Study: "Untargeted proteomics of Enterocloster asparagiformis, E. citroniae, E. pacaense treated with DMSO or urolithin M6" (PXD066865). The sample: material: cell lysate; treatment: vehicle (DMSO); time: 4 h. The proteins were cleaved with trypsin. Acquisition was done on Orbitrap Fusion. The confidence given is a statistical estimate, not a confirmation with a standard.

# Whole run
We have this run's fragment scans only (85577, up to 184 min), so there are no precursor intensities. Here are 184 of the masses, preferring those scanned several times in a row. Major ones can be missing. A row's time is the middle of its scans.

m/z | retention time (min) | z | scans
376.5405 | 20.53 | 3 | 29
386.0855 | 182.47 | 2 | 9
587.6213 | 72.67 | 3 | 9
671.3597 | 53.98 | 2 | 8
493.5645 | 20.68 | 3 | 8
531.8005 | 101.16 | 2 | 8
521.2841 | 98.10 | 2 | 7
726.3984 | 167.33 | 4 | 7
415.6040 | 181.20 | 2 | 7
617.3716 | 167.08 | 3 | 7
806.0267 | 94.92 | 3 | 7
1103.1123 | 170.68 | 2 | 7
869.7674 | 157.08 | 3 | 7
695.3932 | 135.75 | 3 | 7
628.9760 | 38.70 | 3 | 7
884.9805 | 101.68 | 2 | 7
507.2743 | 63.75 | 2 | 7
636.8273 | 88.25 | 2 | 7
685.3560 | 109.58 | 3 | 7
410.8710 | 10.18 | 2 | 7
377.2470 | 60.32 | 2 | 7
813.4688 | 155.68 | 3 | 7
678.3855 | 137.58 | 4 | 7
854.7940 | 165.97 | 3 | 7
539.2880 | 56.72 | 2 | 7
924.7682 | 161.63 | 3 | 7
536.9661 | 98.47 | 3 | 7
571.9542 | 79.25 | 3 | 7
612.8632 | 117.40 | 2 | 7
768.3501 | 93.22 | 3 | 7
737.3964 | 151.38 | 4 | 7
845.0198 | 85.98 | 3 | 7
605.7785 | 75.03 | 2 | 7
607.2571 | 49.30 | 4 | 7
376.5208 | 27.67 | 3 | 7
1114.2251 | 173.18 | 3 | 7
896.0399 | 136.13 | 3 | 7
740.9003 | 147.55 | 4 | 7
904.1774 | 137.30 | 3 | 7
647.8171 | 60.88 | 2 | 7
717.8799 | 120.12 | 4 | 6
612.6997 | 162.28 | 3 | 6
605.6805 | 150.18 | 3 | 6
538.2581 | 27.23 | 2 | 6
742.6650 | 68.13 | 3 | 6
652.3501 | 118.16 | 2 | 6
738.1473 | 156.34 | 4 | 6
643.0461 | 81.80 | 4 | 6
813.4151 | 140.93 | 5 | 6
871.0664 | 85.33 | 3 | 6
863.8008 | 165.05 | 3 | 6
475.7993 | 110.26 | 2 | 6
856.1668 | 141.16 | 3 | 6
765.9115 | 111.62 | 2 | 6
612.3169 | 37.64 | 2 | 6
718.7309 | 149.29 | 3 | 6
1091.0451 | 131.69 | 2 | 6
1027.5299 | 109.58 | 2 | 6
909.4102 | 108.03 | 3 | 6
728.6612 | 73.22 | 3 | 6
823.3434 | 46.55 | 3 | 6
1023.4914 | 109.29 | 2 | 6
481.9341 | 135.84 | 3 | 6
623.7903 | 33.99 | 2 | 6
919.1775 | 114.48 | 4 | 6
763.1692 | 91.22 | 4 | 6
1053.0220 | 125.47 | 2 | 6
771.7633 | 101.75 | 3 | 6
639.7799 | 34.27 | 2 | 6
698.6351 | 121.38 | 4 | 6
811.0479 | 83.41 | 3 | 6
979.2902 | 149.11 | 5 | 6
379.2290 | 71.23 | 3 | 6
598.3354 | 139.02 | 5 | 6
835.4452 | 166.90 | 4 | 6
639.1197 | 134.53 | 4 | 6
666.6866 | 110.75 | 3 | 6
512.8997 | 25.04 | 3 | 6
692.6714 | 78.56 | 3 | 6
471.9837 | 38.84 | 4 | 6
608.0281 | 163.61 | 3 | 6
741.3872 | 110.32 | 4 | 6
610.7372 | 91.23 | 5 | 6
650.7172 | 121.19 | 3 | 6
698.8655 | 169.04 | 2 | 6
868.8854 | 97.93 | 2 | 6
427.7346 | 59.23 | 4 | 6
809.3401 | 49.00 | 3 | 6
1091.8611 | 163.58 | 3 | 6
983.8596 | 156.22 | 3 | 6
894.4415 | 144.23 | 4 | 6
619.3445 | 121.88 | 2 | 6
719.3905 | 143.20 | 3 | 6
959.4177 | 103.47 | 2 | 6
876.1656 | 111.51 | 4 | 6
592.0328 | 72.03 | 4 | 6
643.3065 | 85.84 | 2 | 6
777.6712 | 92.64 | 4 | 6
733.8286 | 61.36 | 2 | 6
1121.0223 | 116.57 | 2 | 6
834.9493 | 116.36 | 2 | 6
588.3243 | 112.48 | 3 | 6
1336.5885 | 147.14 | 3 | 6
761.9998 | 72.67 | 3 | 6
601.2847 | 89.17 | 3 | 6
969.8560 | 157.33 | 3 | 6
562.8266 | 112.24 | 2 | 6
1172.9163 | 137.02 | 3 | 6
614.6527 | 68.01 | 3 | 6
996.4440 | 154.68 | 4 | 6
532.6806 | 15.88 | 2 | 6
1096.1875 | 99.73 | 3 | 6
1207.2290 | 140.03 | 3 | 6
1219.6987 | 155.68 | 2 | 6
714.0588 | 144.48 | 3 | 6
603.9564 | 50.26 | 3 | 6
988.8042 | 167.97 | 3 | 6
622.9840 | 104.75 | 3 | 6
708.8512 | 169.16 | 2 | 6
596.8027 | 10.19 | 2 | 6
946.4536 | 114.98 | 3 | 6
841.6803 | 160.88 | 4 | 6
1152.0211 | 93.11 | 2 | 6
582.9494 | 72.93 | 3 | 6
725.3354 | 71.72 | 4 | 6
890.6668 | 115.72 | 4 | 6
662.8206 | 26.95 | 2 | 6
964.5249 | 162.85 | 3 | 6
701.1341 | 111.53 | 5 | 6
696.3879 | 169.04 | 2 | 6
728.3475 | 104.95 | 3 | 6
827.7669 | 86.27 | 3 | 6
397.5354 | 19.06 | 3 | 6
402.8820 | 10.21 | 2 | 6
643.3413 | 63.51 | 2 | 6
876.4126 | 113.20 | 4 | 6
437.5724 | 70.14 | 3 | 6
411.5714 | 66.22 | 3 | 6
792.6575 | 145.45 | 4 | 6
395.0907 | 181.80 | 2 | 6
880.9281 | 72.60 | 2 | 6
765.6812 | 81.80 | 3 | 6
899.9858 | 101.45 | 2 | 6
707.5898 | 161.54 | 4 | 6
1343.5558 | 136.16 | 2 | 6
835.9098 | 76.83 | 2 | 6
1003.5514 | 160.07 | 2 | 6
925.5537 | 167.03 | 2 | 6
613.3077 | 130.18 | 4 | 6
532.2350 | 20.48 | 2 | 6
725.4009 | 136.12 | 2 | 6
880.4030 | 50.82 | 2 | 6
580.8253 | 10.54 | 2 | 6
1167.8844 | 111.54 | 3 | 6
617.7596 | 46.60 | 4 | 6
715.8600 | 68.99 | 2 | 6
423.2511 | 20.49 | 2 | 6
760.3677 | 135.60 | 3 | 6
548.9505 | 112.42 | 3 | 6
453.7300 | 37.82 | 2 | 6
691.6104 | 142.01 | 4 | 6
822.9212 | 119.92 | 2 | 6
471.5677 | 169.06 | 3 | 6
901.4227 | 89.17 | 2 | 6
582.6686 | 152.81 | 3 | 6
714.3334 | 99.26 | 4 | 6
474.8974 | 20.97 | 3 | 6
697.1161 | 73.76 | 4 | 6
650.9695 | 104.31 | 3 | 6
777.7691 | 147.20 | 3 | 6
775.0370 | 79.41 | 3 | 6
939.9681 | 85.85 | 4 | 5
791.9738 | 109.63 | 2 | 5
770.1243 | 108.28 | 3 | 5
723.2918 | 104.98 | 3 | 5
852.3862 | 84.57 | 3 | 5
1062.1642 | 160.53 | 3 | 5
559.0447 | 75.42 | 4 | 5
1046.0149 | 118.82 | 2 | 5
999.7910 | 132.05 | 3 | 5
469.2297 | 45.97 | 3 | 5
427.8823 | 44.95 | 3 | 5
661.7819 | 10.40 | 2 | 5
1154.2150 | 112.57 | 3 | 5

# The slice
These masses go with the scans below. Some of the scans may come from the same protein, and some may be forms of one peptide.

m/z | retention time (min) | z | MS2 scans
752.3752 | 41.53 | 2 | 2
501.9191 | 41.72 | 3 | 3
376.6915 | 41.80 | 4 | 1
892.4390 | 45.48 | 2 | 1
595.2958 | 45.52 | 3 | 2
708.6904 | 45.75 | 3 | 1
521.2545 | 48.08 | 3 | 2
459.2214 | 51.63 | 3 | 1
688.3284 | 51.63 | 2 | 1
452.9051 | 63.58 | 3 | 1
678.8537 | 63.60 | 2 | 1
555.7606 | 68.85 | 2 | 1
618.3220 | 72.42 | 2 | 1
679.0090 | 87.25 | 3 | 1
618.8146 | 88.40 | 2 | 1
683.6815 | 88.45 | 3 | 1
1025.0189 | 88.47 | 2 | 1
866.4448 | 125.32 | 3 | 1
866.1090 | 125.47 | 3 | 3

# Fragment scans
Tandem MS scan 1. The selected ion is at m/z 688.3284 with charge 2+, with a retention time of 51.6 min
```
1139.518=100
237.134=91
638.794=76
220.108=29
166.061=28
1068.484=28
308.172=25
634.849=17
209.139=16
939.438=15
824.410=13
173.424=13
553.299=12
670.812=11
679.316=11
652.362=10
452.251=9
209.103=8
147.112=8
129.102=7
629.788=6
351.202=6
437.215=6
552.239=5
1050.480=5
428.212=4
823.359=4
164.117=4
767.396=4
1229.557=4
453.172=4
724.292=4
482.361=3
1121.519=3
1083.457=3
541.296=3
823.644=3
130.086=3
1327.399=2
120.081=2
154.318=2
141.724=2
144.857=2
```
What each peak is: 120.081 (immonium F); 129.102 (y(1)-H2O); 130.086 (y(1)-NH3); 147.112 (y(1)); 209.103 (internal-HA); 209.139 (a(2)); 237.134 (b(2)); 308.172 (b(3)); 351.202 (y(3)); 437.215 (b(4)); 452.251 (y(4)); 453.172 (internal-HAED); 552.239 (b(5)); 553.299 (y(5)); 629.788 (y(12)-H2O++); 638.794 (y(12)++); 652.362 (y(6)); 679.316 (precursor-H2O++); 724.292 (b(7)); 767.396 (y(7)); 823.359 (b(8)); 824.410 (y(8)); 939.438 (y(9)); 1050.480 (y(10)-H2O); 1068.484 (y(10)); 1121.519 (y(11)-H2O); 1139.518 (y(11)); 1229.557 (b(12))
Suggested sequence: VHAEDGDVTTGFK
How sure: 99%
Could also be: none
Source protein: NDP-sugar pyrophosphorylase family protein (ABID13_005167, A0AA41FHK1, Enterocloster citroniae)

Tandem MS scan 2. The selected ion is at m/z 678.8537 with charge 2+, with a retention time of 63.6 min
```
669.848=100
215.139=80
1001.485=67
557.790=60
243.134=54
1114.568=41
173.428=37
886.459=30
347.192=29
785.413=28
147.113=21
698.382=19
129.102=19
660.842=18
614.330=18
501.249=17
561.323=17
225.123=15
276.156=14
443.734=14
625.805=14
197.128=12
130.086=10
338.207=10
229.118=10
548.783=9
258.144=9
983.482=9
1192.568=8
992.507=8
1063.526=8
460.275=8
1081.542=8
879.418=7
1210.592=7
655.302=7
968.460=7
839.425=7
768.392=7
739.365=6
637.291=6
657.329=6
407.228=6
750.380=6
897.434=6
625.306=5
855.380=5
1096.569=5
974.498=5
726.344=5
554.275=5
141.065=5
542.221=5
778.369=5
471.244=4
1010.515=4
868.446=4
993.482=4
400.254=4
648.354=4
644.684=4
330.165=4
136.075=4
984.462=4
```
What each peak is: 129.102 (y(1)-H2O); 130.086 (y(1)-NH3); 147.113 (y(1)); 215.139 (a(2)); 225.123 (b(2)-H2O); 229.118 (internal-LD); 243.134 (b(2)); 258.144 (y(2)-H2O); 276.156 (y(2)); 330.165 (y(3)-NH3); 338.207 (b(3)-H2O); 347.192 (y(3)); 443.734 (y(8)++); 460.275 (y(4)); 471.244 (b(4)); 501.249 (y(9)++); 548.783 (y(10)-H2O++); 554.275 (b(5)-H2O); 557.790 (y(10)++); 561.323 (y(5)); 614.330 (y(11)++); 669.848 (precursor-H2O++); 698.382 (y(6)); 768.392 (y(7)-NH3); 778.369 (b(7)-H2O); 785.413 (y(7)); 868.446 (y(8)-H2O); 879.418 (b(8)-H2O); 886.459 (y(8)); 897.434 (b(8)); 983.482 (y(9)-H2O); 984.462 (y(9)-NH3); 992.507 (b(9)-H2O); 1001.485 (y(9)); 1010.515 (b(9)); 1081.542 (b(10)); 1096.569 (y(10)-H2O); 1114.568 (y(10)); 1210.592 (b(11))
Suggested sequence: ELLDTSHTIAEK
How sure: 99%
Could also be: none
Source protein: NDP-sugar pyrophosphorylase family protein (ABID13_005167, A0AA41FHK1, Enterocloster citroniae)

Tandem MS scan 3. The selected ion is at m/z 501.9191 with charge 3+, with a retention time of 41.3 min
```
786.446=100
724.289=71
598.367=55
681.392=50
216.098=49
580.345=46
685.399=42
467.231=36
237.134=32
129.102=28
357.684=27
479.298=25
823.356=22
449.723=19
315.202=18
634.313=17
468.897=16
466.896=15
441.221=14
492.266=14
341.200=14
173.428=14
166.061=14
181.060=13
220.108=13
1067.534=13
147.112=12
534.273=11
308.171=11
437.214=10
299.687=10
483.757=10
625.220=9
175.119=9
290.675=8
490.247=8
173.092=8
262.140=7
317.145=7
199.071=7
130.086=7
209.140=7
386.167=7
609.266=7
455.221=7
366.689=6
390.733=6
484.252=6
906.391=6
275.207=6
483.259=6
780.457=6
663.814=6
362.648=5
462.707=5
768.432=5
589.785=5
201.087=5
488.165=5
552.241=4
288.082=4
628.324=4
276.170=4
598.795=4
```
Against scan 1, this peptide measures about 128.09 Da heavier. The peaks in common include that scan's b(2), b(3), b(4), b(5), b(7), b(8) and y(1). Shifted by that mass: scan 1's y(3) to 479.298 (y(4) here), y(4) to 580.345 (y(5) here), y(5) to 681.392 (y(6) here), y(6) to 780.457 (y(7) here), y(9) to 1067.534 (y(10) here).
What each peak is: 129.102 (y(1)-H2O); 130.086 (y(1)-NH3); 147.112 (y(1)); 209.140 (a(2)); 237.134 (b(2)); 275.207 (y(2)); 288.082 (internal-DGD); 290.675 (y(5)++); 308.171 (b(3)); 341.200 (y(6)++); 362.648 (b(7)++); 390.733 (y(7)++); 437.214 (b(4)); 462.707 (b(9)++); 468.897 (y(13)+++); 479.298 (y(4)); 534.273 (y(10)++); 552.241 (b(5)); 580.345 (y(5)); 589.785 (y(11)-H2O++); 598.795 (y(11)++); 609.266 (b(6)); 634.313 (y(12)++); 681.392 (y(6)); 724.289 (b(7)); 780.457 (y(7)); 823.356 (b(8)); 906.391 (b(9)-H2O); 1067.534 (y(10))
Suggested sequence: VHAEDGDVTTGFKK
How sure: 99%
Could also be: none
Source protein: NDP-sugar pyrophosphorylase family protein (ABID13_005167, A0AA41FHK1, Enterocloster citroniae)
Apparently also in the isolation window: SQTSPVQVR (2+), giving 175.119 (y(1)); 216.098 (b(2)); 317.145 (b(3)); 598.367 (y(5)); 685.399 (y(6)); 786.446 (y(7))

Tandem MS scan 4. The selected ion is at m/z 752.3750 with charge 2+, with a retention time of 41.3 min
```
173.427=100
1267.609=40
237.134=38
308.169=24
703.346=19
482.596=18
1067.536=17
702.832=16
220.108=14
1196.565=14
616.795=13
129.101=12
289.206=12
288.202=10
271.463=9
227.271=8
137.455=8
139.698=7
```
The same neutral mass as scan 3, in a different charge state and at about the same time. Recurring here: that scan's b(2), b(3) and y(10).
What each peak is: 129.101 (y(1)-H2O); 237.134 (b(2)); 308.169 (b(3)); 702.832 (y(13)++); 1067.536 (y(10)); 1196.565 (y(11)); 1267.609 (y(12))
Suggested sequence: VHAEDGDVTTGFKK
How sure: 90%
Could also be: none
Source protein: NDP-sugar pyrophosphorylase family protein (ABID13_005167, A0AA41FHK1, Enterocloster citroniae)

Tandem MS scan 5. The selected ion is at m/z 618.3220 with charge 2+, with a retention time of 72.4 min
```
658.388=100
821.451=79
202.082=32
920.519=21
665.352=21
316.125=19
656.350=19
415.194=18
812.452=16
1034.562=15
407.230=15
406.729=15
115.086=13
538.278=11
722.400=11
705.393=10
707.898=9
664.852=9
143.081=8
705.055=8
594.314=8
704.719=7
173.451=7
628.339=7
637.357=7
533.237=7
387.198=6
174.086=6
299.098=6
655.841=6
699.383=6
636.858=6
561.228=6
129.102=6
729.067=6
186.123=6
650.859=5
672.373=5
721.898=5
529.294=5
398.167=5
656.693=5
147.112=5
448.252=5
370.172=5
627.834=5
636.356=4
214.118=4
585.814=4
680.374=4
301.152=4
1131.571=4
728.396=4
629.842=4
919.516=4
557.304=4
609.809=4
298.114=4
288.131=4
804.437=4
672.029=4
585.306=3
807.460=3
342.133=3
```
What each peak is: 174.086 (a(2)); 186.123 (internal-NV-CO); 202.082 (b(2)); 214.118 (internal-NV); 288.131 (a(3)); 298.114 (b(3)-H2O); 299.098 (b(3)-NH3); 301.152 (internal-SNV); 316.125 (b(3)); 387.198 (a(4)); 398.167 (b(4)-NH3); 415.194 (b(4)); 448.252 (y(4)); 561.228 (b(5)-NH3); 609.809 (precursor-NH3++); 658.388 (y(6)); 821.451 (y(7)); 920.519 (y(8)); 1034.562 (y(9))
Suggested sequence: NSNVYPLSSVR
How sure: 99%
Could also be: none
Source protein: NDP-sugar pyrophosphorylase family protein (ABID13_005167, A0AA41FHK1, Enterocloster citroniae)

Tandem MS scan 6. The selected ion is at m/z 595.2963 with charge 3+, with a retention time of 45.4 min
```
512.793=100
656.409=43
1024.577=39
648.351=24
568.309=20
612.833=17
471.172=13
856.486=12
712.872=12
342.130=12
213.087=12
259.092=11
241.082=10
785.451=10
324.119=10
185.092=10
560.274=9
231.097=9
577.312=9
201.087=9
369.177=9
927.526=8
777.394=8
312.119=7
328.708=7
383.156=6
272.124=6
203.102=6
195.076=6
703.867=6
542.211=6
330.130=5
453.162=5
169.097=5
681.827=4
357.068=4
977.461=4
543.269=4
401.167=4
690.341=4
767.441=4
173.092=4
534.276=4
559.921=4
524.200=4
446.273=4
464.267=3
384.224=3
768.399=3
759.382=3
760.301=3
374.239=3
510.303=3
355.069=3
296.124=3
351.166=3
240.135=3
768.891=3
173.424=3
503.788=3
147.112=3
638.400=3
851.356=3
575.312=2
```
What each peak is: 147.112 (y(1)); 169.097 (internal-PA); 173.092 (internal-EA-CO); 201.087 (internal-EA); 203.102 (a(2)); 213.087 (b(2)-H2O); 231.097 (b(2)); 240.135 (internal-PAA); 241.082 (internal-EE-H2O); 259.092 (internal-EE); 272.124 (internal-EAA); 312.119 (internal-EEA-H2O); 328.708 (y(7)++); 330.130 (internal-EEA); 342.130 (b(3)-H2O); 369.177 (internal-AAEP); 374.239 (y(4)); 384.224 (y(8)-H2O++); 401.167 (internal-EEAA); 464.267 (y(10)++); 471.172 (b(4)-H2O); 503.788 (y(11)-H2O++); 510.303 (internal-PGKGGL); 512.793 (y(11)++); 542.211 (b(5)-H2O); 568.309 (y(12)-H2O++); 577.312 (y(12)++); 612.833 (y(13)++); 648.351 (y(14)++); 656.409 (y(7)); 703.867 (y(15)-H2O++); 712.872 (y(15)++); 760.301 (b(7)); 767.441 (y(8)-H2O); 777.394 (y(16)++); 785.451 (y(8)); 856.486 (y(9)); 927.526 (y(10)); 1024.577 (y(11))
Suggested sequence: ETEEAAEPAAEPGKGGLK
How sure: 99%
Could also be: none
Source protein: a variant or close relative of NDP-sugar pyrophosphorylase family protein (ABID13_005167, A0AA41FHK1, Enterocloster citroniae)

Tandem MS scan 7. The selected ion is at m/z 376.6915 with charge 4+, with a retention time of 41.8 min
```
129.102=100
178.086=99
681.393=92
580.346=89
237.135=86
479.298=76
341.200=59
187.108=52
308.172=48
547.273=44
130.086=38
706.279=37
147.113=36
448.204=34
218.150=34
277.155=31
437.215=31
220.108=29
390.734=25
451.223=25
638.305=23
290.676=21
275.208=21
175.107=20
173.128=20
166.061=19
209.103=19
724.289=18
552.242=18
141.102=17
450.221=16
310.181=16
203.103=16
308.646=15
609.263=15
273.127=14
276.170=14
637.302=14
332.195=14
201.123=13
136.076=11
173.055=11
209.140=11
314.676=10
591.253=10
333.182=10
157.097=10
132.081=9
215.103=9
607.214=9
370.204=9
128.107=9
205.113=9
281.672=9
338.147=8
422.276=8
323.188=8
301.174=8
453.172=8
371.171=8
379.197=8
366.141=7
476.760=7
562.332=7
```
The same neutral mass as scan 3, at another charge and at about the same time. Shared peaks include that scan's y(1), y(2), y(4), y(5), y(5)++, y(6), y(6)++ and y(7)++.
What each peak is: 129.102 (y(1)-H2O); 130.086 (y(1)-NH3); 147.113 (y(1)); 173.055 (internal-DG); 173.128 (internal-VT-CO); 175.107 (internal-TT-CO); 187.108 (internal-DV-CO); 201.123 (internal-VT); 203.103 (internal-TT); 209.103 (internal-HA); 209.140 (a(2)); 215.103 (internal-DV); 237.135 (b(2)); 275.208 (y(2)); 276.170 (internal-FK); 281.672 (y(5)-H2O++); 290.676 (y(5)++); 308.172 (b(3)); 332.195 (y(6)-H2O++); 338.147 (internal-HAE); 341.200 (y(6)++); 390.734 (y(7)++); 422.276 (y(3)); 437.215 (b(4)); 453.172 (internal-HAED); 476.760 (y(9)++); 479.298 (y(4)); 552.242 (b(5)); 562.332 (y(5)-H2O); 580.346 (y(5)); 591.253 (b(6)-H2O); 609.263 (b(6)); 681.393 (y(6)); 706.279 (b(7)-H2O); 724.289 (b(7))
Suggested sequence: VHAEDGDVTTGFKK
How sure: 99%
Could also be: none
Source protein: NDP-sugar pyrophosphorylase family protein (ABID13_005167, A0AA41FHK1, Enterocloster citroniae)

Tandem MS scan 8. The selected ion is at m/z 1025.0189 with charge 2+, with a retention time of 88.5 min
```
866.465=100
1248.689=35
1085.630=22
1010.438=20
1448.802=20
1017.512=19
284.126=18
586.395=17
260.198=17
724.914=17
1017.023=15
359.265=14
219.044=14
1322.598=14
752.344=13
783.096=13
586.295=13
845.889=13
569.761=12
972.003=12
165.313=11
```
What each peak is: 219.044 (b(2)); 260.198 (y(2)); 359.265 (y(3)); 586.395 (y(5)); 724.914 (y(12)++); 845.889 (b(15)++); 866.465 (y(15)++); 1085.630 (y(9)); 1248.689 (y(10)); 1448.802 (y(12))
Suggested sequence: GC[+58.0055]VPADSIYKNQENIVIK
How sure: 90%
Could also be: none
Source protein: a variant or close relative of NDP-sugar pyrophosphorylase family protein (ABID13_005167, A0AA41FHK1, Enterocloster citroniae)

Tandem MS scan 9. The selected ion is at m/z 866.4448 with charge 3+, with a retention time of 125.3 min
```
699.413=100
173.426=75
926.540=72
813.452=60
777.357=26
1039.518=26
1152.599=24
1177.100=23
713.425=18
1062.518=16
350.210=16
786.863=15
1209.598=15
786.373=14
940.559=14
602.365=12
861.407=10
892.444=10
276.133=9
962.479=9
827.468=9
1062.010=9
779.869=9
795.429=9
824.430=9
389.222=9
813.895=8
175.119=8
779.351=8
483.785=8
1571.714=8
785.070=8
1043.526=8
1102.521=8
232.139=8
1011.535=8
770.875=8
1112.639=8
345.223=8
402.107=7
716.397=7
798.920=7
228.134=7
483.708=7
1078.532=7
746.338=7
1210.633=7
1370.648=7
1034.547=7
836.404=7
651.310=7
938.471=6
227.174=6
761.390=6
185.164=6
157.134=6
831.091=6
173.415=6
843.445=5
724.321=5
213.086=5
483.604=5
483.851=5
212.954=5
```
What each peak is: 175.119 (y(1)); 227.174 (internal-IL); 228.134 (internal-LN); 232.139 (y(2)); 276.133 (b(3)); 345.223 (y(3)); 350.210 (y(7)++); 389.222 (b(4)); 602.365 (y(6)); 699.413 (y(7)); 777.357 (b(15)-H2O++); 813.452 (y(8)); 892.444 (b(17)++); 926.540 (y(9)); 1039.518 (b(10)); 1112.639 (y(11)); 1152.599 (b(11)); 1370.648 (b(13)); 1571.714 (b(15))
Suggested sequence: FGAILGDHVEIGC[+58.0055]NSVLNPGTVIGR isolated at M+1
How sure: 90%
Could also be: none
Source protein: NDP-sugar pyrophosphorylase family protein (ABID13_005167, A0AA41FHK1, Enterocloster citroniae)

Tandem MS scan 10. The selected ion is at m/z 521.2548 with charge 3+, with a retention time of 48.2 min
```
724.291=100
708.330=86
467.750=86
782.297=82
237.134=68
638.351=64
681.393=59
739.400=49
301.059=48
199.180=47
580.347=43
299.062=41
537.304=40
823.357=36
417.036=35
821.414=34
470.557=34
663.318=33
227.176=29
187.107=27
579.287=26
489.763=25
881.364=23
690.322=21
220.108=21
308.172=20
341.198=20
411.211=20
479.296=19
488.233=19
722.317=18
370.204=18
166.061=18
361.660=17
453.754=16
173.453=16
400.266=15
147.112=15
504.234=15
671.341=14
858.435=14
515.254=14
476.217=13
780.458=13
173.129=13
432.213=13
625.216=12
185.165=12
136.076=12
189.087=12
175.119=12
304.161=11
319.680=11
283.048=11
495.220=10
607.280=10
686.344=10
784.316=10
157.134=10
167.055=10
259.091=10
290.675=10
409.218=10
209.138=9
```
What each peak is: none
Suggested sequence: unknown

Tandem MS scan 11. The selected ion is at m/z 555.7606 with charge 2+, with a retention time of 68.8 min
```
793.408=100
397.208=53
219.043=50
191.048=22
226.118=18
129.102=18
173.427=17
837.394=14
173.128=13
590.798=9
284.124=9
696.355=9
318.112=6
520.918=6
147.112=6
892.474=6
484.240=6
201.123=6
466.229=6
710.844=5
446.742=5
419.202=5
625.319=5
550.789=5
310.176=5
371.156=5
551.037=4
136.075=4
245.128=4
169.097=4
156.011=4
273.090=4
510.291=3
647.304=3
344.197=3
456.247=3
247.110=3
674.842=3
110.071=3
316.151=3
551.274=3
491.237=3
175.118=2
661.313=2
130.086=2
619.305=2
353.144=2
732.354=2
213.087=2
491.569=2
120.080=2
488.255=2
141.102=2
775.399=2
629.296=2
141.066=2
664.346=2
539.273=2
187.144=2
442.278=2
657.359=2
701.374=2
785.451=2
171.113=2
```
Compared with scan 8, this peptide measures about 938.52 Da lighter. Recurring here: that scan's b(2). Moved by the same mass, divided by the ion's charge: scan 8's y(9) to 147.112 (y(1) here), y(10) to 310.176 (y(2) here), y(12) to 510.291 (y(4) here), y(15)++ to 397.208 (y(7)++ here).
What each peak is: 129.102 (y(1)-H2O); 130.086 (y(1)-NH3); 136.075 (immonium Y); 141.102 (internal-PA-CO); 147.112 (y(1)); 169.097 (internal-PA); 173.128 (internal-SI-CO); 191.048 (a(2)); 201.123 (internal-SI); 219.043 (b(2)); 284.124 (internal-PAD); 310.176 (y(2)); 316.151 (internal-DSI); 318.112 (b(3)); 371.156 (internal-PADS); 397.208 (y(7)++); 446.742 (y(8)++); 484.240 (internal-PADSI); 510.291 (y(4)); 625.319 (y(5)); 647.304 (internal-PADSIY); 696.355 (y(6)); 775.399 (y(7)-H2O); 793.408 (y(7)); 892.474 (y(8))
Suggested sequence: GC[+58.0055]VPADSIYK
How sure: 90%
Could also be: none
Source protein: NDP-sugar pyrophosphorylase family protein (ABID13_005167, A0AA41FHK1, Enterocloster citroniae)

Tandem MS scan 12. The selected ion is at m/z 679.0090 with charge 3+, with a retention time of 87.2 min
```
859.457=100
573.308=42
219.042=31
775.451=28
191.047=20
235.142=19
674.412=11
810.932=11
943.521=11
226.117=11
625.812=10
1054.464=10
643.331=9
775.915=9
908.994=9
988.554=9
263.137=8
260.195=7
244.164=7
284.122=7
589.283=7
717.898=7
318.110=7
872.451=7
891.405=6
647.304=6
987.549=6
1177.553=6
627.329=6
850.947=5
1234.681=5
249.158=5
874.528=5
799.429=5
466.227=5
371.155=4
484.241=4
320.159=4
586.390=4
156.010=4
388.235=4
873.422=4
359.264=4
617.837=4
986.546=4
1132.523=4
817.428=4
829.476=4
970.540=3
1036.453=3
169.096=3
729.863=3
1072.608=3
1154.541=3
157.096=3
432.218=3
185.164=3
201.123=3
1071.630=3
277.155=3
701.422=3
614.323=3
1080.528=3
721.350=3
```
Relative to scan 11, the neutral mass is about 924.50 Da heavier. Recurring here: that scan's b(2) and b(3). Shifted by that mass, divided by the ion's charge: scan 11's y(1) to 1071.630 (y(9) here), y(2) to 1234.681 (y(10) here), y(7)++ to 859.457 (y(15)++ here), y(8)++ to 908.994 (y(16)++ here).
What each peak is: 169.096 (internal-PA); 191.047 (a(2)); 201.123 (internal-SI); 219.042 (b(2)); 249.158 (internal-IY-CO); 260.195 (y(2)); 277.155 (internal-IY); 284.122 (internal-PAD); 318.110 (b(3)); 359.264 (y(3)); 371.155 (internal-PADS); 484.241 (internal-PADSI); 573.308 (y(15)+++); 586.390 (y(5)); 617.837 (y(10)++); 647.304 (internal-PADSIY); 701.422 (y(6)); 717.898 (y(12)++); 810.932 (y(14)++); 829.476 (y(7)); 850.947 (y(15)-NH3++); 859.457 (y(15)++); 908.994 (y(16)++); 943.521 (y(8)); 1071.630 (y(9)); 1234.681 (y(10))
Suggested sequence: GC[+58.0055]VPADSIYKNQDNIVIK
How sure: 90%
Could also be: none
Source protein: NDP-sugar pyrophosphorylase family protein (ABID13_005167, A0AA41FHK1, Enterocloster citroniae)

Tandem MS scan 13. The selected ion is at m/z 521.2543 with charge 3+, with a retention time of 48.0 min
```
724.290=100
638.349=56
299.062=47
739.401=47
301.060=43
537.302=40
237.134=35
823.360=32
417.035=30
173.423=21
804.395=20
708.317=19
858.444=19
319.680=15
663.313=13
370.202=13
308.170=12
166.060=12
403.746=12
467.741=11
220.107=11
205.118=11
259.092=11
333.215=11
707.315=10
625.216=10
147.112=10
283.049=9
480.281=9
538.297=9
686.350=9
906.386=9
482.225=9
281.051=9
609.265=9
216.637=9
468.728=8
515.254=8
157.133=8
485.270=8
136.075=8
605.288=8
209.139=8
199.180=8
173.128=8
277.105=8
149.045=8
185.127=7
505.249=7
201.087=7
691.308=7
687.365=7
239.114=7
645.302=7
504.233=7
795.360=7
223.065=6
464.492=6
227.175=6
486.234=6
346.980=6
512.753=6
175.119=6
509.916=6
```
What each peak is: 147.112 (y(1)); 201.087 (internal-AE); 209.139 (a(2)); 237.134 (b(2)); 308.170 (b(3)); 319.680 (y(5)++); 333.215 (y(2)); 370.202 (y(6)++); 480.281 (y(3)); 515.254 (precursor-H2O+++); 537.302 (y(4)); 609.265 (b(6)); 638.349 (y(5)); 663.313 (y(12)++); 708.317 (b(13)++); 724.290 (b(7)); 739.401 (y(6)); 795.360 (a(8)); 823.360 (b(8)); 906.386 (b(9)-H2O)
Suggested sequence: VHAEDGDVTTGFK[Carboxymethyl]K
How sure: 45%
Could also be: VHAEDGDVTTGFKK[Carboxymethyl] 30%
Localization is not certain.
Source protein: NDP-sugar pyrophosphorylase family protein (ABID13_005167, A0AA41FHK1, Enterocloster citroniae), if the peptide is right

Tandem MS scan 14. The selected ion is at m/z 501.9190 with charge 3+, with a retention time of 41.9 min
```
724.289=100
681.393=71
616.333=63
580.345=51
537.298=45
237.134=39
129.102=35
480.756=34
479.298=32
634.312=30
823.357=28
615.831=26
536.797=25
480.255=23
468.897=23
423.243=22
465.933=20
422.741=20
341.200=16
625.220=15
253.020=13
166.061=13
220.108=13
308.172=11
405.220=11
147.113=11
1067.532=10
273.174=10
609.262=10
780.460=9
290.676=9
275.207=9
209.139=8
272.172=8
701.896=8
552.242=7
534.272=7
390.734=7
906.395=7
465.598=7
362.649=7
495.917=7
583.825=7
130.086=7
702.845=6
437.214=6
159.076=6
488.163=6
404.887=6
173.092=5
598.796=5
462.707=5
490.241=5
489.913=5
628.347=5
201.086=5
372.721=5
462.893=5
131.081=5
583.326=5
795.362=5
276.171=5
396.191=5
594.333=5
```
Same neutral mass as scan 4, at another charge. The peaks in common include scan 4's b(2), b(3), y(10) and y(13)++.
What each peak is: 129.102 (y(1)-H2O); 130.086 (y(1)-NH3); 131.081 (internal-TG-CO); 147.113 (y(1)); 159.076 (internal-TG); 173.092 (internal-AE-CO); 201.086 (internal-AE); 209.139 (a(2)); 237.134 (b(2)); 275.207 (y(2)); 276.171 (internal-FK); 290.676 (y(5)++); 308.172 (b(3)); 341.200 (y(6)++); 362.649 (b(7)++); 390.734 (y(7)++); 437.214 (b(4)); 462.707 (b(9)++); 468.897 (y(13)+++); 479.298 (y(4)); 495.917 (precursor-H2O+++); 534.272 (y(10)++); 552.242 (b(5)); 580.345 (y(5)); 598.796 (y(11)++); 609.262 (b(6)); 634.312 (y(12)++); 681.393 (y(6)); 702.845 (y(13)++); 724.289 (b(7)); 780.460 (y(7)); 795.362 (a(8)); 823.357 (b(8)); 906.395 (b(9)-H2O); 1067.532 (y(10))
Suggested sequence: VHAEDGDVTTGFKK
How sure: 99%
Could also be: none
Source protein: NDP-sugar pyrophosphorylase family protein (ABID13_005167, A0AA41FHK1, Enterocloster citroniae)

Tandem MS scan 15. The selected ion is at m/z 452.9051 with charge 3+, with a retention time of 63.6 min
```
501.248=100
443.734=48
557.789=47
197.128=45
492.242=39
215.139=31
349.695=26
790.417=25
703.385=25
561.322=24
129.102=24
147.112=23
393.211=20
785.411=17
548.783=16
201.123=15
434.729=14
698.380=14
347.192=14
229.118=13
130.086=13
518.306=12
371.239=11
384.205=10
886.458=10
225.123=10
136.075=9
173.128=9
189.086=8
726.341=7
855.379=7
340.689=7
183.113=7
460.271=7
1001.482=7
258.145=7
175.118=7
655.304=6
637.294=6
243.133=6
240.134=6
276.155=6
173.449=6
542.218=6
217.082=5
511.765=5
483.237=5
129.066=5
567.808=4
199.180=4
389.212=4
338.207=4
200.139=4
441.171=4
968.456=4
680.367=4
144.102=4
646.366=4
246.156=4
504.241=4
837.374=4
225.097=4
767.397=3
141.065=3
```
The same neutral mass as scan 2, at another charge and at about the same time. Recurring here: that scan's y(5), y(6), y(7), y(8), y(8)++, y(9), y(9)++ and y(10)++.
What each peak is: 129.102 (y(1)-H2O); 130.086 (y(1)-NH3); 147.112 (y(1)); 189.086 (internal-TS); 215.139 (a(2)); 217.082 (internal-DT); 225.097 (internal-SH); 225.123 (b(2)-H2O); 229.118 (internal-LD); 243.133 (b(2)); 258.145 (y(2)-H2O); 276.155 (y(2)); 338.207 (b(3)-H2O); 340.689 (y(6)-H2O++); 347.192 (y(3)); 349.695 (y(6)++); 384.205 (y(7)-H2O++); 393.211 (y(7)++); 434.729 (y(8)-H2O++); 441.171 (internal-DTSH); 443.734 (y(8)++); 460.271 (y(4)); 492.242 (y(9)-H2O++); 501.248 (y(9)++); 548.783 (y(10)-H2O++); 557.789 (y(10)++); 561.322 (y(5)); 680.367 (y(6)-H2O); 698.380 (y(6)); 767.397 (y(7)-H2O); 785.411 (y(7)); 886.458 (y(8)); 1001.482 (y(9))
Suggested sequence: ELLDTSHTIAEK
How sure: 99%
Could also be: none
Source protein: NDP-sugar pyrophosphorylase family protein (ABID13_005167, A0AA41FHK1, Enterocloster citroniae)
Apparently also in the isolation window: LSGQFPVR (2+), giving 175.118 (y(1)); 201.123 (b(2)); 371.239 (y(3)); 518.306 (y(4)); 646.366 (y(5)); 703.385 (y(6)); 790.417 (y(7))

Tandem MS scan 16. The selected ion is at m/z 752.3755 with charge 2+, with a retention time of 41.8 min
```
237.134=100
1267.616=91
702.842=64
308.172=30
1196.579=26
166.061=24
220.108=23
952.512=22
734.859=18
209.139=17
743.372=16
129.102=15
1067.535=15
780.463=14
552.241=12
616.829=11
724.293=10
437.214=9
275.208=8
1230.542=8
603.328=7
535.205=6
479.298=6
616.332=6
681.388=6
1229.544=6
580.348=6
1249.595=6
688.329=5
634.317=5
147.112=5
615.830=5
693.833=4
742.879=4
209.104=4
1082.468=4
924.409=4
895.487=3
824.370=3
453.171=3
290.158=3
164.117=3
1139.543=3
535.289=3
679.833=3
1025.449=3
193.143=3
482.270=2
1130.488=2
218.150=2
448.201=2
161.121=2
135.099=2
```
The same neutral mass as scan 7, in a different charge state and at about the same time. Shared peaks include scan 7's b(4), b(5), b(7), y(1), y(2), y(4), y(5) and y(6).
What each peak is: 129.102 (y(1)-H2O); 147.112 (y(1)); 209.104 (internal-HA); 209.139 (a(2)); 237.134 (b(2)); 275.208 (y(2)); 290.158 (b(3)-H2O); 308.172 (b(3)); 437.214 (b(4)); 453.171 (internal-HAED); 479.298 (y(4)); 552.241 (b(5)); 580.348 (y(5)); 634.317 (y(12)++); 681.388 (y(6)); 693.833 (y(13)-H2O++); 702.842 (y(13)++); 724.293 (b(7)); 743.372 (precursor-H2O++); 780.463 (y(7)); 895.487 (y(8)); 924.409 (b(9)); 952.512 (y(9)); 1025.449 (b(10)); 1067.535 (y(10)); 1082.468 (b(11)); 1196.579 (y(11)); 1229.544 (b(12)); 1230.542 (b(12) iso1); 1249.595 (y(12)-H2O); 1267.616 (y(12))
Suggested sequence: VHAEDGDVTTGFKK
How sure: 99%
Could also be: none
Source protein: NDP-sugar pyrophosphorylase family protein (ABID13_005167, A0AA41FHK1, Enterocloster citroniae)

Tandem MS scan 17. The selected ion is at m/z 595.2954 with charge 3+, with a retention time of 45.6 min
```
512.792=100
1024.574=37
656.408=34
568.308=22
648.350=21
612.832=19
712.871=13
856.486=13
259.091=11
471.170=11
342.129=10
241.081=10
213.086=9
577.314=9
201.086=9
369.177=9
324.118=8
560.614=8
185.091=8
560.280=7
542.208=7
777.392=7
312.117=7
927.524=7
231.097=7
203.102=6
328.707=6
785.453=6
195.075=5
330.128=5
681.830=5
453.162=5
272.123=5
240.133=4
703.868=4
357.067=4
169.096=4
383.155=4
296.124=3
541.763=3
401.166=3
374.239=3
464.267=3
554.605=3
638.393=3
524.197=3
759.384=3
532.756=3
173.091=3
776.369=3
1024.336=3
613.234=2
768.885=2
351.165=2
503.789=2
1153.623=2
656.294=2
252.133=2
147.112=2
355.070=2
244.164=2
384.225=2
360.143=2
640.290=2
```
The same precursor as scan 6 and at about the same time. Recurring here: scan 6's y(10)++, y(11), y(11)++, y(12)++, y(13)++, y(14)++, y(15)++ and y(16)++.
What each peak is: 147.112 (y(1)); 169.096 (internal-PA); 173.091 (internal-EA-CO); 201.086 (internal-EA); 203.102 (a(2)); 213.086 (b(2)-H2O); 231.097 (b(2)); 240.133 (internal-PAA); 241.081 (internal-EE-H2O); 259.091 (internal-EE); 272.123 (internal-EAA); 312.117 (internal-EEA-H2O); 328.707 (y(7)++); 330.128 (internal-EEA); 342.129 (b(3)-H2O); 360.143 (b(3)); 369.177 (internal-AAEP); 374.239 (y(4)); 384.225 (y(8)-H2O++); 401.166 (internal-EEAA); 464.267 (y(10)++); 471.170 (b(4)-H2O); 503.789 (y(11)-H2O++); 512.792 (y(11)++); 542.208 (b(5)-H2O); 568.308 (y(12)-H2O++); 577.314 (y(12)++); 612.832 (y(13)++); 648.350 (y(14)++); 656.408 (y(7)); 703.868 (y(15)-H2O++); 712.871 (y(15)++); 768.885 (y(16)-NH3++); 777.392 (y(16)++); 785.453 (y(8)); 856.486 (y(9)); 927.524 (y(10)); 1024.574 (y(11)); 1153.623 (y(12))
Suggested sequence: ETEEAAEPAAEPGKGGLK
How sure: 99%
Could also be: none
Source protein: a variant or close relative of NDP-sugar pyrophosphorylase family protein (ABID13_005167, A0AA41FHK1, Enterocloster citroniae)

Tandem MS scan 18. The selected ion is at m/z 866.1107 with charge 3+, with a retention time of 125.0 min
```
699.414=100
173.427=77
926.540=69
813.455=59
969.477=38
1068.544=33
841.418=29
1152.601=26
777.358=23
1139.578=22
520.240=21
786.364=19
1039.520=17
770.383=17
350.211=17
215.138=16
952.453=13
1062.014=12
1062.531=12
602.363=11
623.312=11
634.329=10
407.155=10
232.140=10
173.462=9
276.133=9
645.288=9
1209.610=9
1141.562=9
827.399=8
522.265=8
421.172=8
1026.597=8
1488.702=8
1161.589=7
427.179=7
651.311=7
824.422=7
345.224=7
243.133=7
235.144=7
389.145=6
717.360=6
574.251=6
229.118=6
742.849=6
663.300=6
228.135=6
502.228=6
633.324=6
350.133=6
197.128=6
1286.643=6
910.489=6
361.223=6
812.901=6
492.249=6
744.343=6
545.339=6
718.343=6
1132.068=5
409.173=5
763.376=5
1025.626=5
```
What each peak is: 215.138 (internal-EI-CO); 228.135 (internal-LN); 229.118 (internal-VE); 232.140 (y(2)); 243.133 (internal-EI); 276.133 (b(3)); 345.224 (y(3)); 350.211 (y(7)++); 545.339 (y(5)); 602.363 (y(6)); 699.414 (y(7)); 742.849 (b(14)++); 777.358 (b(15)-H2O++); 786.364 (b(15)++); 813.455 (y(8)); 910.489 (b(9)); 926.540 (y(9)); 1025.626 (y(10)); 1039.520 (b(10)); 1152.601 (b(11)); 1209.610 (b(12))
Suggested sequence: FGAILGDHVEIGC[+58.0055]NSVLNPGTVIGR
How sure: 90%
Could also be: none
Source protein: NDP-sugar pyrophosphorylase family protein (ABID13_005167, A0AA41FHK1, Enterocloster citroniae)

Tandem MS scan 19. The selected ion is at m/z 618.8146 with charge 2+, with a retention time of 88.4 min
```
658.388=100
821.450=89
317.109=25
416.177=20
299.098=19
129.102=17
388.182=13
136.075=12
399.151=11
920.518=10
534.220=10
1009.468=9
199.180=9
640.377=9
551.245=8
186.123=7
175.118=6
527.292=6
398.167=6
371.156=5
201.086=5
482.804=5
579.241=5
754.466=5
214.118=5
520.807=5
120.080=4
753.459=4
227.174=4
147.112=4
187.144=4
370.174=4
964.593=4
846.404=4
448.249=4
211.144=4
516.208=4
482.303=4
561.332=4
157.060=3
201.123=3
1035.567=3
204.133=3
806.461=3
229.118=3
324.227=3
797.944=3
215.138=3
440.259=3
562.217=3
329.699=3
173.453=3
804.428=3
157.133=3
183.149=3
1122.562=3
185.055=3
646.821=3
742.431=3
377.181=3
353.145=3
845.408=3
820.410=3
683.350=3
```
What each peak is: 136.075 (immonium Y); 175.118 (y(1)); 183.149 (internal-PL-CO); 185.055 (b(2)-H2O); 186.123 (internal-NV-CO); 201.123 (internal-LS); 211.144 (internal-PL); 214.118 (internal-NV); 299.098 (b(3)-H2O); 317.109 (b(3)); 329.699 (y(6)++); 377.181 (internal-NVY); 388.182 (a(4)); 398.167 (b(4)-H2O); 399.151 (b(4)-NH3); 416.177 (b(4)); 448.249 (y(4)); 551.245 (a(5)); 561.332 (y(5)); 562.217 (b(5)-NH3); 579.241 (b(5)); 640.377 (y(6)-H2O); 658.388 (y(6)); 804.428 (y(7)-NH3); 821.450 (y(7)); 920.518 (y(8))
Suggested sequence: N[Deamidated]SNVYPLSSVR
How sure: 50%
Could also be: NSN[Deamidated]VYPLSSVR 50%
Localization is not certain.
Source protein: NDP-sugar pyrophosphorylase family protein (ABID13_005167, A0AA41FHK1, Enterocloster citroniae)

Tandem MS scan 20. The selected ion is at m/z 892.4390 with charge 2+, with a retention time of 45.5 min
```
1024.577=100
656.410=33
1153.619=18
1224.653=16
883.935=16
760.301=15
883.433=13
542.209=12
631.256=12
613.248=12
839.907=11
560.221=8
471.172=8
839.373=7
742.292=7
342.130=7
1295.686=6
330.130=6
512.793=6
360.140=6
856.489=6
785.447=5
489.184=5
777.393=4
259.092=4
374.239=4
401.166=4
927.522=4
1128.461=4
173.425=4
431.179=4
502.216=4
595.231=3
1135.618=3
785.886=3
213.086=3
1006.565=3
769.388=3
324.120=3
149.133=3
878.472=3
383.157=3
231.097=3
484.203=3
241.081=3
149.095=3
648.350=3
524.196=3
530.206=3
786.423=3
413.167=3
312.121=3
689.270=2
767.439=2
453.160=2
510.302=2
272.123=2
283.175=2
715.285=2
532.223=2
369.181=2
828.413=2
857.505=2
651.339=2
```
The same neutral mass as scan 17, in a different charge state and at about the same time. Recurring here: scan 17's y(8), y(9), y(10), y(11), y(11)++, y(12), y(14)++ and y(16)++.
What each peak is: 213.086 (b(2)-H2O); 231.097 (b(2)); 241.081 (internal-EE-H2O); 259.092 (internal-EE); 272.123 (internal-EAA); 283.175 (internal-PGK); 312.121 (internal-EEA-H2O); 330.130 (internal-EEA); 342.130 (b(3)-H2O); 360.140 (b(3)); 374.239 (y(4)); 401.166 (internal-EEAA); 431.179 (internal-TEEA); 471.172 (b(4)-H2O); 489.184 (b(4)); 510.302 (internal-PGKGGL); 512.793 (y(11)++); 532.223 (a(5)); 542.209 (b(5)-H2O); 560.221 (b(5)); 613.248 (b(6)-H2O); 631.256 (b(6)); 648.350 (y(14)++); 656.410 (y(7)); 742.292 (b(7)-H2O); 760.301 (b(7)); 767.439 (y(8)-H2O); 777.393 (y(16)++); 785.447 (y(8)); 856.489 (y(9)); 883.433 (precursor-H2O++); 883.935 (precursor-NH3++); 927.522 (y(10)); 1006.565 (y(11)-H2O); 1024.577 (y(11)); 1128.461 (b(11)); 1135.618 (y(12)-H2O); 1153.619 (y(12)); 1224.653 (y(13)); 1295.686 (y(14))
Suggested sequence: ETEEAAEPAAEPGKGGLK
How sure: 99%
Could also be: none
Source protein: a variant or close relative of NDP-sugar pyrophosphorylase family protein (ABID13_005167, A0AA41FHK1, Enterocloster citroniae)

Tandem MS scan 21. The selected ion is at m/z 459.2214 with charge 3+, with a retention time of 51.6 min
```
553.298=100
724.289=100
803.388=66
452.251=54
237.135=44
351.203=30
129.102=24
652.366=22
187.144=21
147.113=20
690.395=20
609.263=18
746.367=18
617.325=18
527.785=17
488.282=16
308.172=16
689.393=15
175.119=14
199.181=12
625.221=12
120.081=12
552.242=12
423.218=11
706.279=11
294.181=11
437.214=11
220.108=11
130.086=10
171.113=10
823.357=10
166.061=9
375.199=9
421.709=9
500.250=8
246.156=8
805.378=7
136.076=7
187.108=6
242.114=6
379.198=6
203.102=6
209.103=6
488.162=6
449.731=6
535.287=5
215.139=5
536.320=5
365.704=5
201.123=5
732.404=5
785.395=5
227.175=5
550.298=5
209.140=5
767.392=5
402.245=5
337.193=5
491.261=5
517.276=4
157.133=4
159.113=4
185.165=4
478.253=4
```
The same neutral mass as scan 1, at another charge and at about the same time. The peaks in common include scan 1's b(7), b(8), y(1), y(3), y(4), y(5), y(6) and y(7).
What each peak is: 120.081 (immonium F); 129.102 (y(1)-H2O); 130.086 (y(1)-NH3); 147.113 (y(1)); 201.123 (internal-VT); 203.102 (internal-TT); 209.103 (internal-HA); 209.140 (a(2)); 237.135 (b(2)); 294.181 (y(2)); 308.172 (b(3)); 351.203 (y(3)); 375.199 (y(7)-H2O++); 437.214 (b(4)); 452.251 (y(4)); 535.287 (y(5)-H2O); 552.242 (b(5)); 553.298 (y(5)); 609.263 (b(6)); 652.366 (y(6)); 706.279 (b(7)-H2O); 724.289 (b(7)); 767.392 (y(7)); 823.357 (b(8))
Suggested sequence: VHAEDGDVTTGFK
How sure: 99%
Could also be: none
Source protein: NDP-sugar pyrophosphorylase family protein (ABID13_005167, A0AA41FHK1, Enterocloster citroniae)
Apparently also in the isolation window: IGEEIEAR (2+), giving 171.113 (b(2)); 175.119 (y(1)); 246.156 (y(2)); 488.282 (y(4)); 617.325 (y(5)); 746.367 (y(6)); 803.388 (y(7))

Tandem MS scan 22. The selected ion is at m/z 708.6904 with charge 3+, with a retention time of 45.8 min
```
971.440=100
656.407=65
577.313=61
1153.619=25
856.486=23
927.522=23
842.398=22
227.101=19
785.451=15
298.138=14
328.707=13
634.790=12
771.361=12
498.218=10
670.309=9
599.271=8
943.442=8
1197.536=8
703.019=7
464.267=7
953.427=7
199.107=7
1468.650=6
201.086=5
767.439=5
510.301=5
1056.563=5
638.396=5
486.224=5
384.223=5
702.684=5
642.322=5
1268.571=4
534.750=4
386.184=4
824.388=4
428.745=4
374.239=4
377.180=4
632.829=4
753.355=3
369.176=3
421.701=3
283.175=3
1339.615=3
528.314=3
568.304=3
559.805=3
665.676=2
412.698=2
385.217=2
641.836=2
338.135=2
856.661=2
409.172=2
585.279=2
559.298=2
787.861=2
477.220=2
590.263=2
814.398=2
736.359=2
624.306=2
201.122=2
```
What each peak is: 199.107 (internal-EP-CO); 201.086 (internal-EA); 201.122 (a(2)); 227.101 (internal-EP); 283.175 (internal-PGK); 298.138 (internal-AEP); 328.707 (y(7)++); 369.176 (internal-PEAA); 374.239 (y(4)); 377.180 (b(6)-H2O++); 384.223 (y(8)-H2O++); 385.217 (b(3)); 386.184 (b(6)++); 412.698 (b(7)-H2O++); 421.701 (b(7)++); 428.745 (y(9)++); 464.267 (y(10)++); 477.220 (b(8)-H2O++); 486.224 (b(8)++); 498.218 (internal-PEAAE); 510.301 (internal-PGKGGL); 534.750 (b(9)++); 568.304 (y(12)-H2O++); 577.313 (y(12)++); 590.263 (b(10)-H2O++); 599.271 (b(10)++); 624.306 (b(5)-H2O); 632.829 (y(13)-H2O++); 634.790 (b(11)++); 641.836 (y(13)++); 642.322 (b(5)); 656.407 (y(7)); 665.676 (y(19)+++); 670.309 (b(12)++); 702.684 (precursor-H2O+++); 703.019 (precursor-NH3+++); 753.355 (b(6)-H2O); 767.439 (y(8)-H2O); 771.361 (b(6)); 785.451 (y(8)); 814.398 (a(7)); 824.388 (b(7)-H2O); 842.398 (b(7)); 856.486 (y(9)); 927.522 (y(10)); 943.442 (a(8)); 953.427 (b(8)-H2O); 971.440 (b(8)); 1056.563 (y(11)); 1153.619 (y(12)); 1197.536 (b(10)); 1268.571 (b(11)); 1339.615 (b(12)); 1468.650 (b(13))
Suggested sequence: EVREQEAEPEAAEPGKGGLK
How sure: 99%
Could also be: none
Source protein: NDP-sugar pyrophosphorylase family protein (ABID13_005167, A0AA41FHK1, Enterocloster citroniae)

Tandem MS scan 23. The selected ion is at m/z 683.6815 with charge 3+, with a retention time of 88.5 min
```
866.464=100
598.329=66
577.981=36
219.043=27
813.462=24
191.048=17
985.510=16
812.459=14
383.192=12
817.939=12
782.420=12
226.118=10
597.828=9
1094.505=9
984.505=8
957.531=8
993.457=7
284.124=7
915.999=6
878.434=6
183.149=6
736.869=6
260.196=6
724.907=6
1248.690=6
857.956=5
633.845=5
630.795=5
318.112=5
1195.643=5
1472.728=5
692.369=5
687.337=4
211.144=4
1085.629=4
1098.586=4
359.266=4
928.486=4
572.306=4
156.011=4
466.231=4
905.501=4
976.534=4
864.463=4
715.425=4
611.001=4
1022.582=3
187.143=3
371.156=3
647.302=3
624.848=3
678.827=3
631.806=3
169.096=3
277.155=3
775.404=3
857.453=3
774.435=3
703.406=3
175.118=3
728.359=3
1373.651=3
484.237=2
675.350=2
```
Same neutral mass as scan 8, in a different charge state and at about the same time. Shared peaks include scan 8's b(2), y(2), y(3), y(9), y(10), y(12)++ and y(15)++.
What each peak is: 191.048 (a(2)); 219.043 (b(2)); 260.196 (y(2)); 284.124 (internal-PAD); 318.112 (b(3)); 359.266 (y(3)); 371.156 (internal-PADS); 383.192 (internal-VPAD); 484.237 (internal-PADSI); 577.981 (y(15)+++); 611.001 (y(16)+++); 624.848 (y(10)++); 647.302 (internal-PADSIY); 724.907 (y(12)++); 782.420 (y(13)++); 817.939 (y(14)++); 857.453 (y(15)-H2O++); 857.956 (y(15)-NH3++); 866.464 (y(15)++); 915.999 (y(16)++); 957.531 (y(8)); 1085.629 (y(9)); 1248.690 (y(10))
Suggested sequence: GC[+58.0055]VPADSIYKNQENIVIK
How sure: 90%
Could also be: none
Source protein: a variant or close relative of NDP-sugar pyrophosphorylase family protein (ABID13_005167, A0AA41FHK1, Enterocloster citroniae)

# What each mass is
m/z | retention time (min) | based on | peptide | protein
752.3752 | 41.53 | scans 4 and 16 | VHAEDGDVTTGFKK | NDP-sugar pyrophosphorylase family protein (A0AA41FHK1)
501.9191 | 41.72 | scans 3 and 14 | VHAEDGDVTTGFKK | NDP-sugar pyrophosphorylase family protein (A0AA41FHK1)
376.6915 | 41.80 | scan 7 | VHAEDGDVTTGFKK | NDP-sugar pyrophosphorylase family protein (A0AA41FHK1)
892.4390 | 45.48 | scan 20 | ETEEAAEPAAEPGKGGLK | a variant or close relative of NDP-sugar pyrophosphorylase family protein (A0AA41FHK1)
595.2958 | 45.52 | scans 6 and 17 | ETEEAAEPAAEPGKGGLK | a variant or close relative of NDP-sugar pyrophosphorylase family protein (A0AA41FHK1)
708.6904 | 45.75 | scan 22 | EVREQEAEPEAAEPGKGGLK | NDP-sugar pyrophosphorylase family protein (A0AA41FHK1)
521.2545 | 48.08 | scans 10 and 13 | VHAEDGDVTTGFK[Carboxymethyl]K (only a guess) | NDP-sugar pyrophosphorylase family protein (A0AA41FHK1), if the peptide is right
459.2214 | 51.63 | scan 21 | VHAEDGDVTTGFK | NDP-sugar pyrophosphorylase family protein (A0AA41FHK1)
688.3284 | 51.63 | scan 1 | VHAEDGDVTTGFK | NDP-sugar pyrophosphorylase family protein (A0AA41FHK1)
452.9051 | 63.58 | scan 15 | ELLDTSHTIAEK | NDP-sugar pyrophosphorylase family protein (A0AA41FHK1)
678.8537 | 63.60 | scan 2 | ELLDTSHTIAEK | NDP-sugar pyrophosphorylase family protein (A0AA41FHK1)
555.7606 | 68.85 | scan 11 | GC[+58.0055]VPADSIYK | NDP-sugar pyrophosphorylase family protein (A0AA41FHK1)
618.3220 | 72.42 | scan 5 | NSNVYPLSSVR | NDP-sugar pyrophosphorylase family protein (A0AA41FHK1)
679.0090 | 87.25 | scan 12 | GC[+58.0055]VPADSIYKNQDNIVIK | NDP-sugar pyrophosphorylase family protein (A0AA41FHK1)
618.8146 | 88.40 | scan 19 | N[Deamidated]SNVYPLSSVR (site uncertain) | NDP-sugar pyrophosphorylase family protein (A0AA41FHK1)
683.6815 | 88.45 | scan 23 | GC[+58.0055]VPADSIYKNQENIVIK | a variant or close relative of NDP-sugar pyrophosphorylase family protein (A0AA41FHK1)
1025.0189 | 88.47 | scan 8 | GC[+58.0055]VPADSIYKNQENIVIK | a variant or close relative of NDP-sugar pyrophosphorylase family protein (A0AA41FHK1)
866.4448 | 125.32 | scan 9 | FGAILGDHVEIGC[+58.0055]NSVLNPGTVIGR isolated at M+1 | NDP-sugar pyrophosphorylase family protein (A0AA41FHK1)
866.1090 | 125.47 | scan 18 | FGAILGDHVEIGC[+58.0055]NSVLNPGTVIGR | NDP-sugar pyrophosphorylase family protein (A0AA41FHK1)

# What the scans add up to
- Scans 1, 2, 3, 4, 5, 6, 7, 8, 9, 11, 12, 14, 15, 16, 17, 18, 19, 20, 21, 22 and 23: 10 peptides of NDP-sugar pyrophosphorylase family protein (ABID13_005167, A0AA41FHK1, Enterocloster citroniae) or of its close relatives. Scan 13 may belong here too.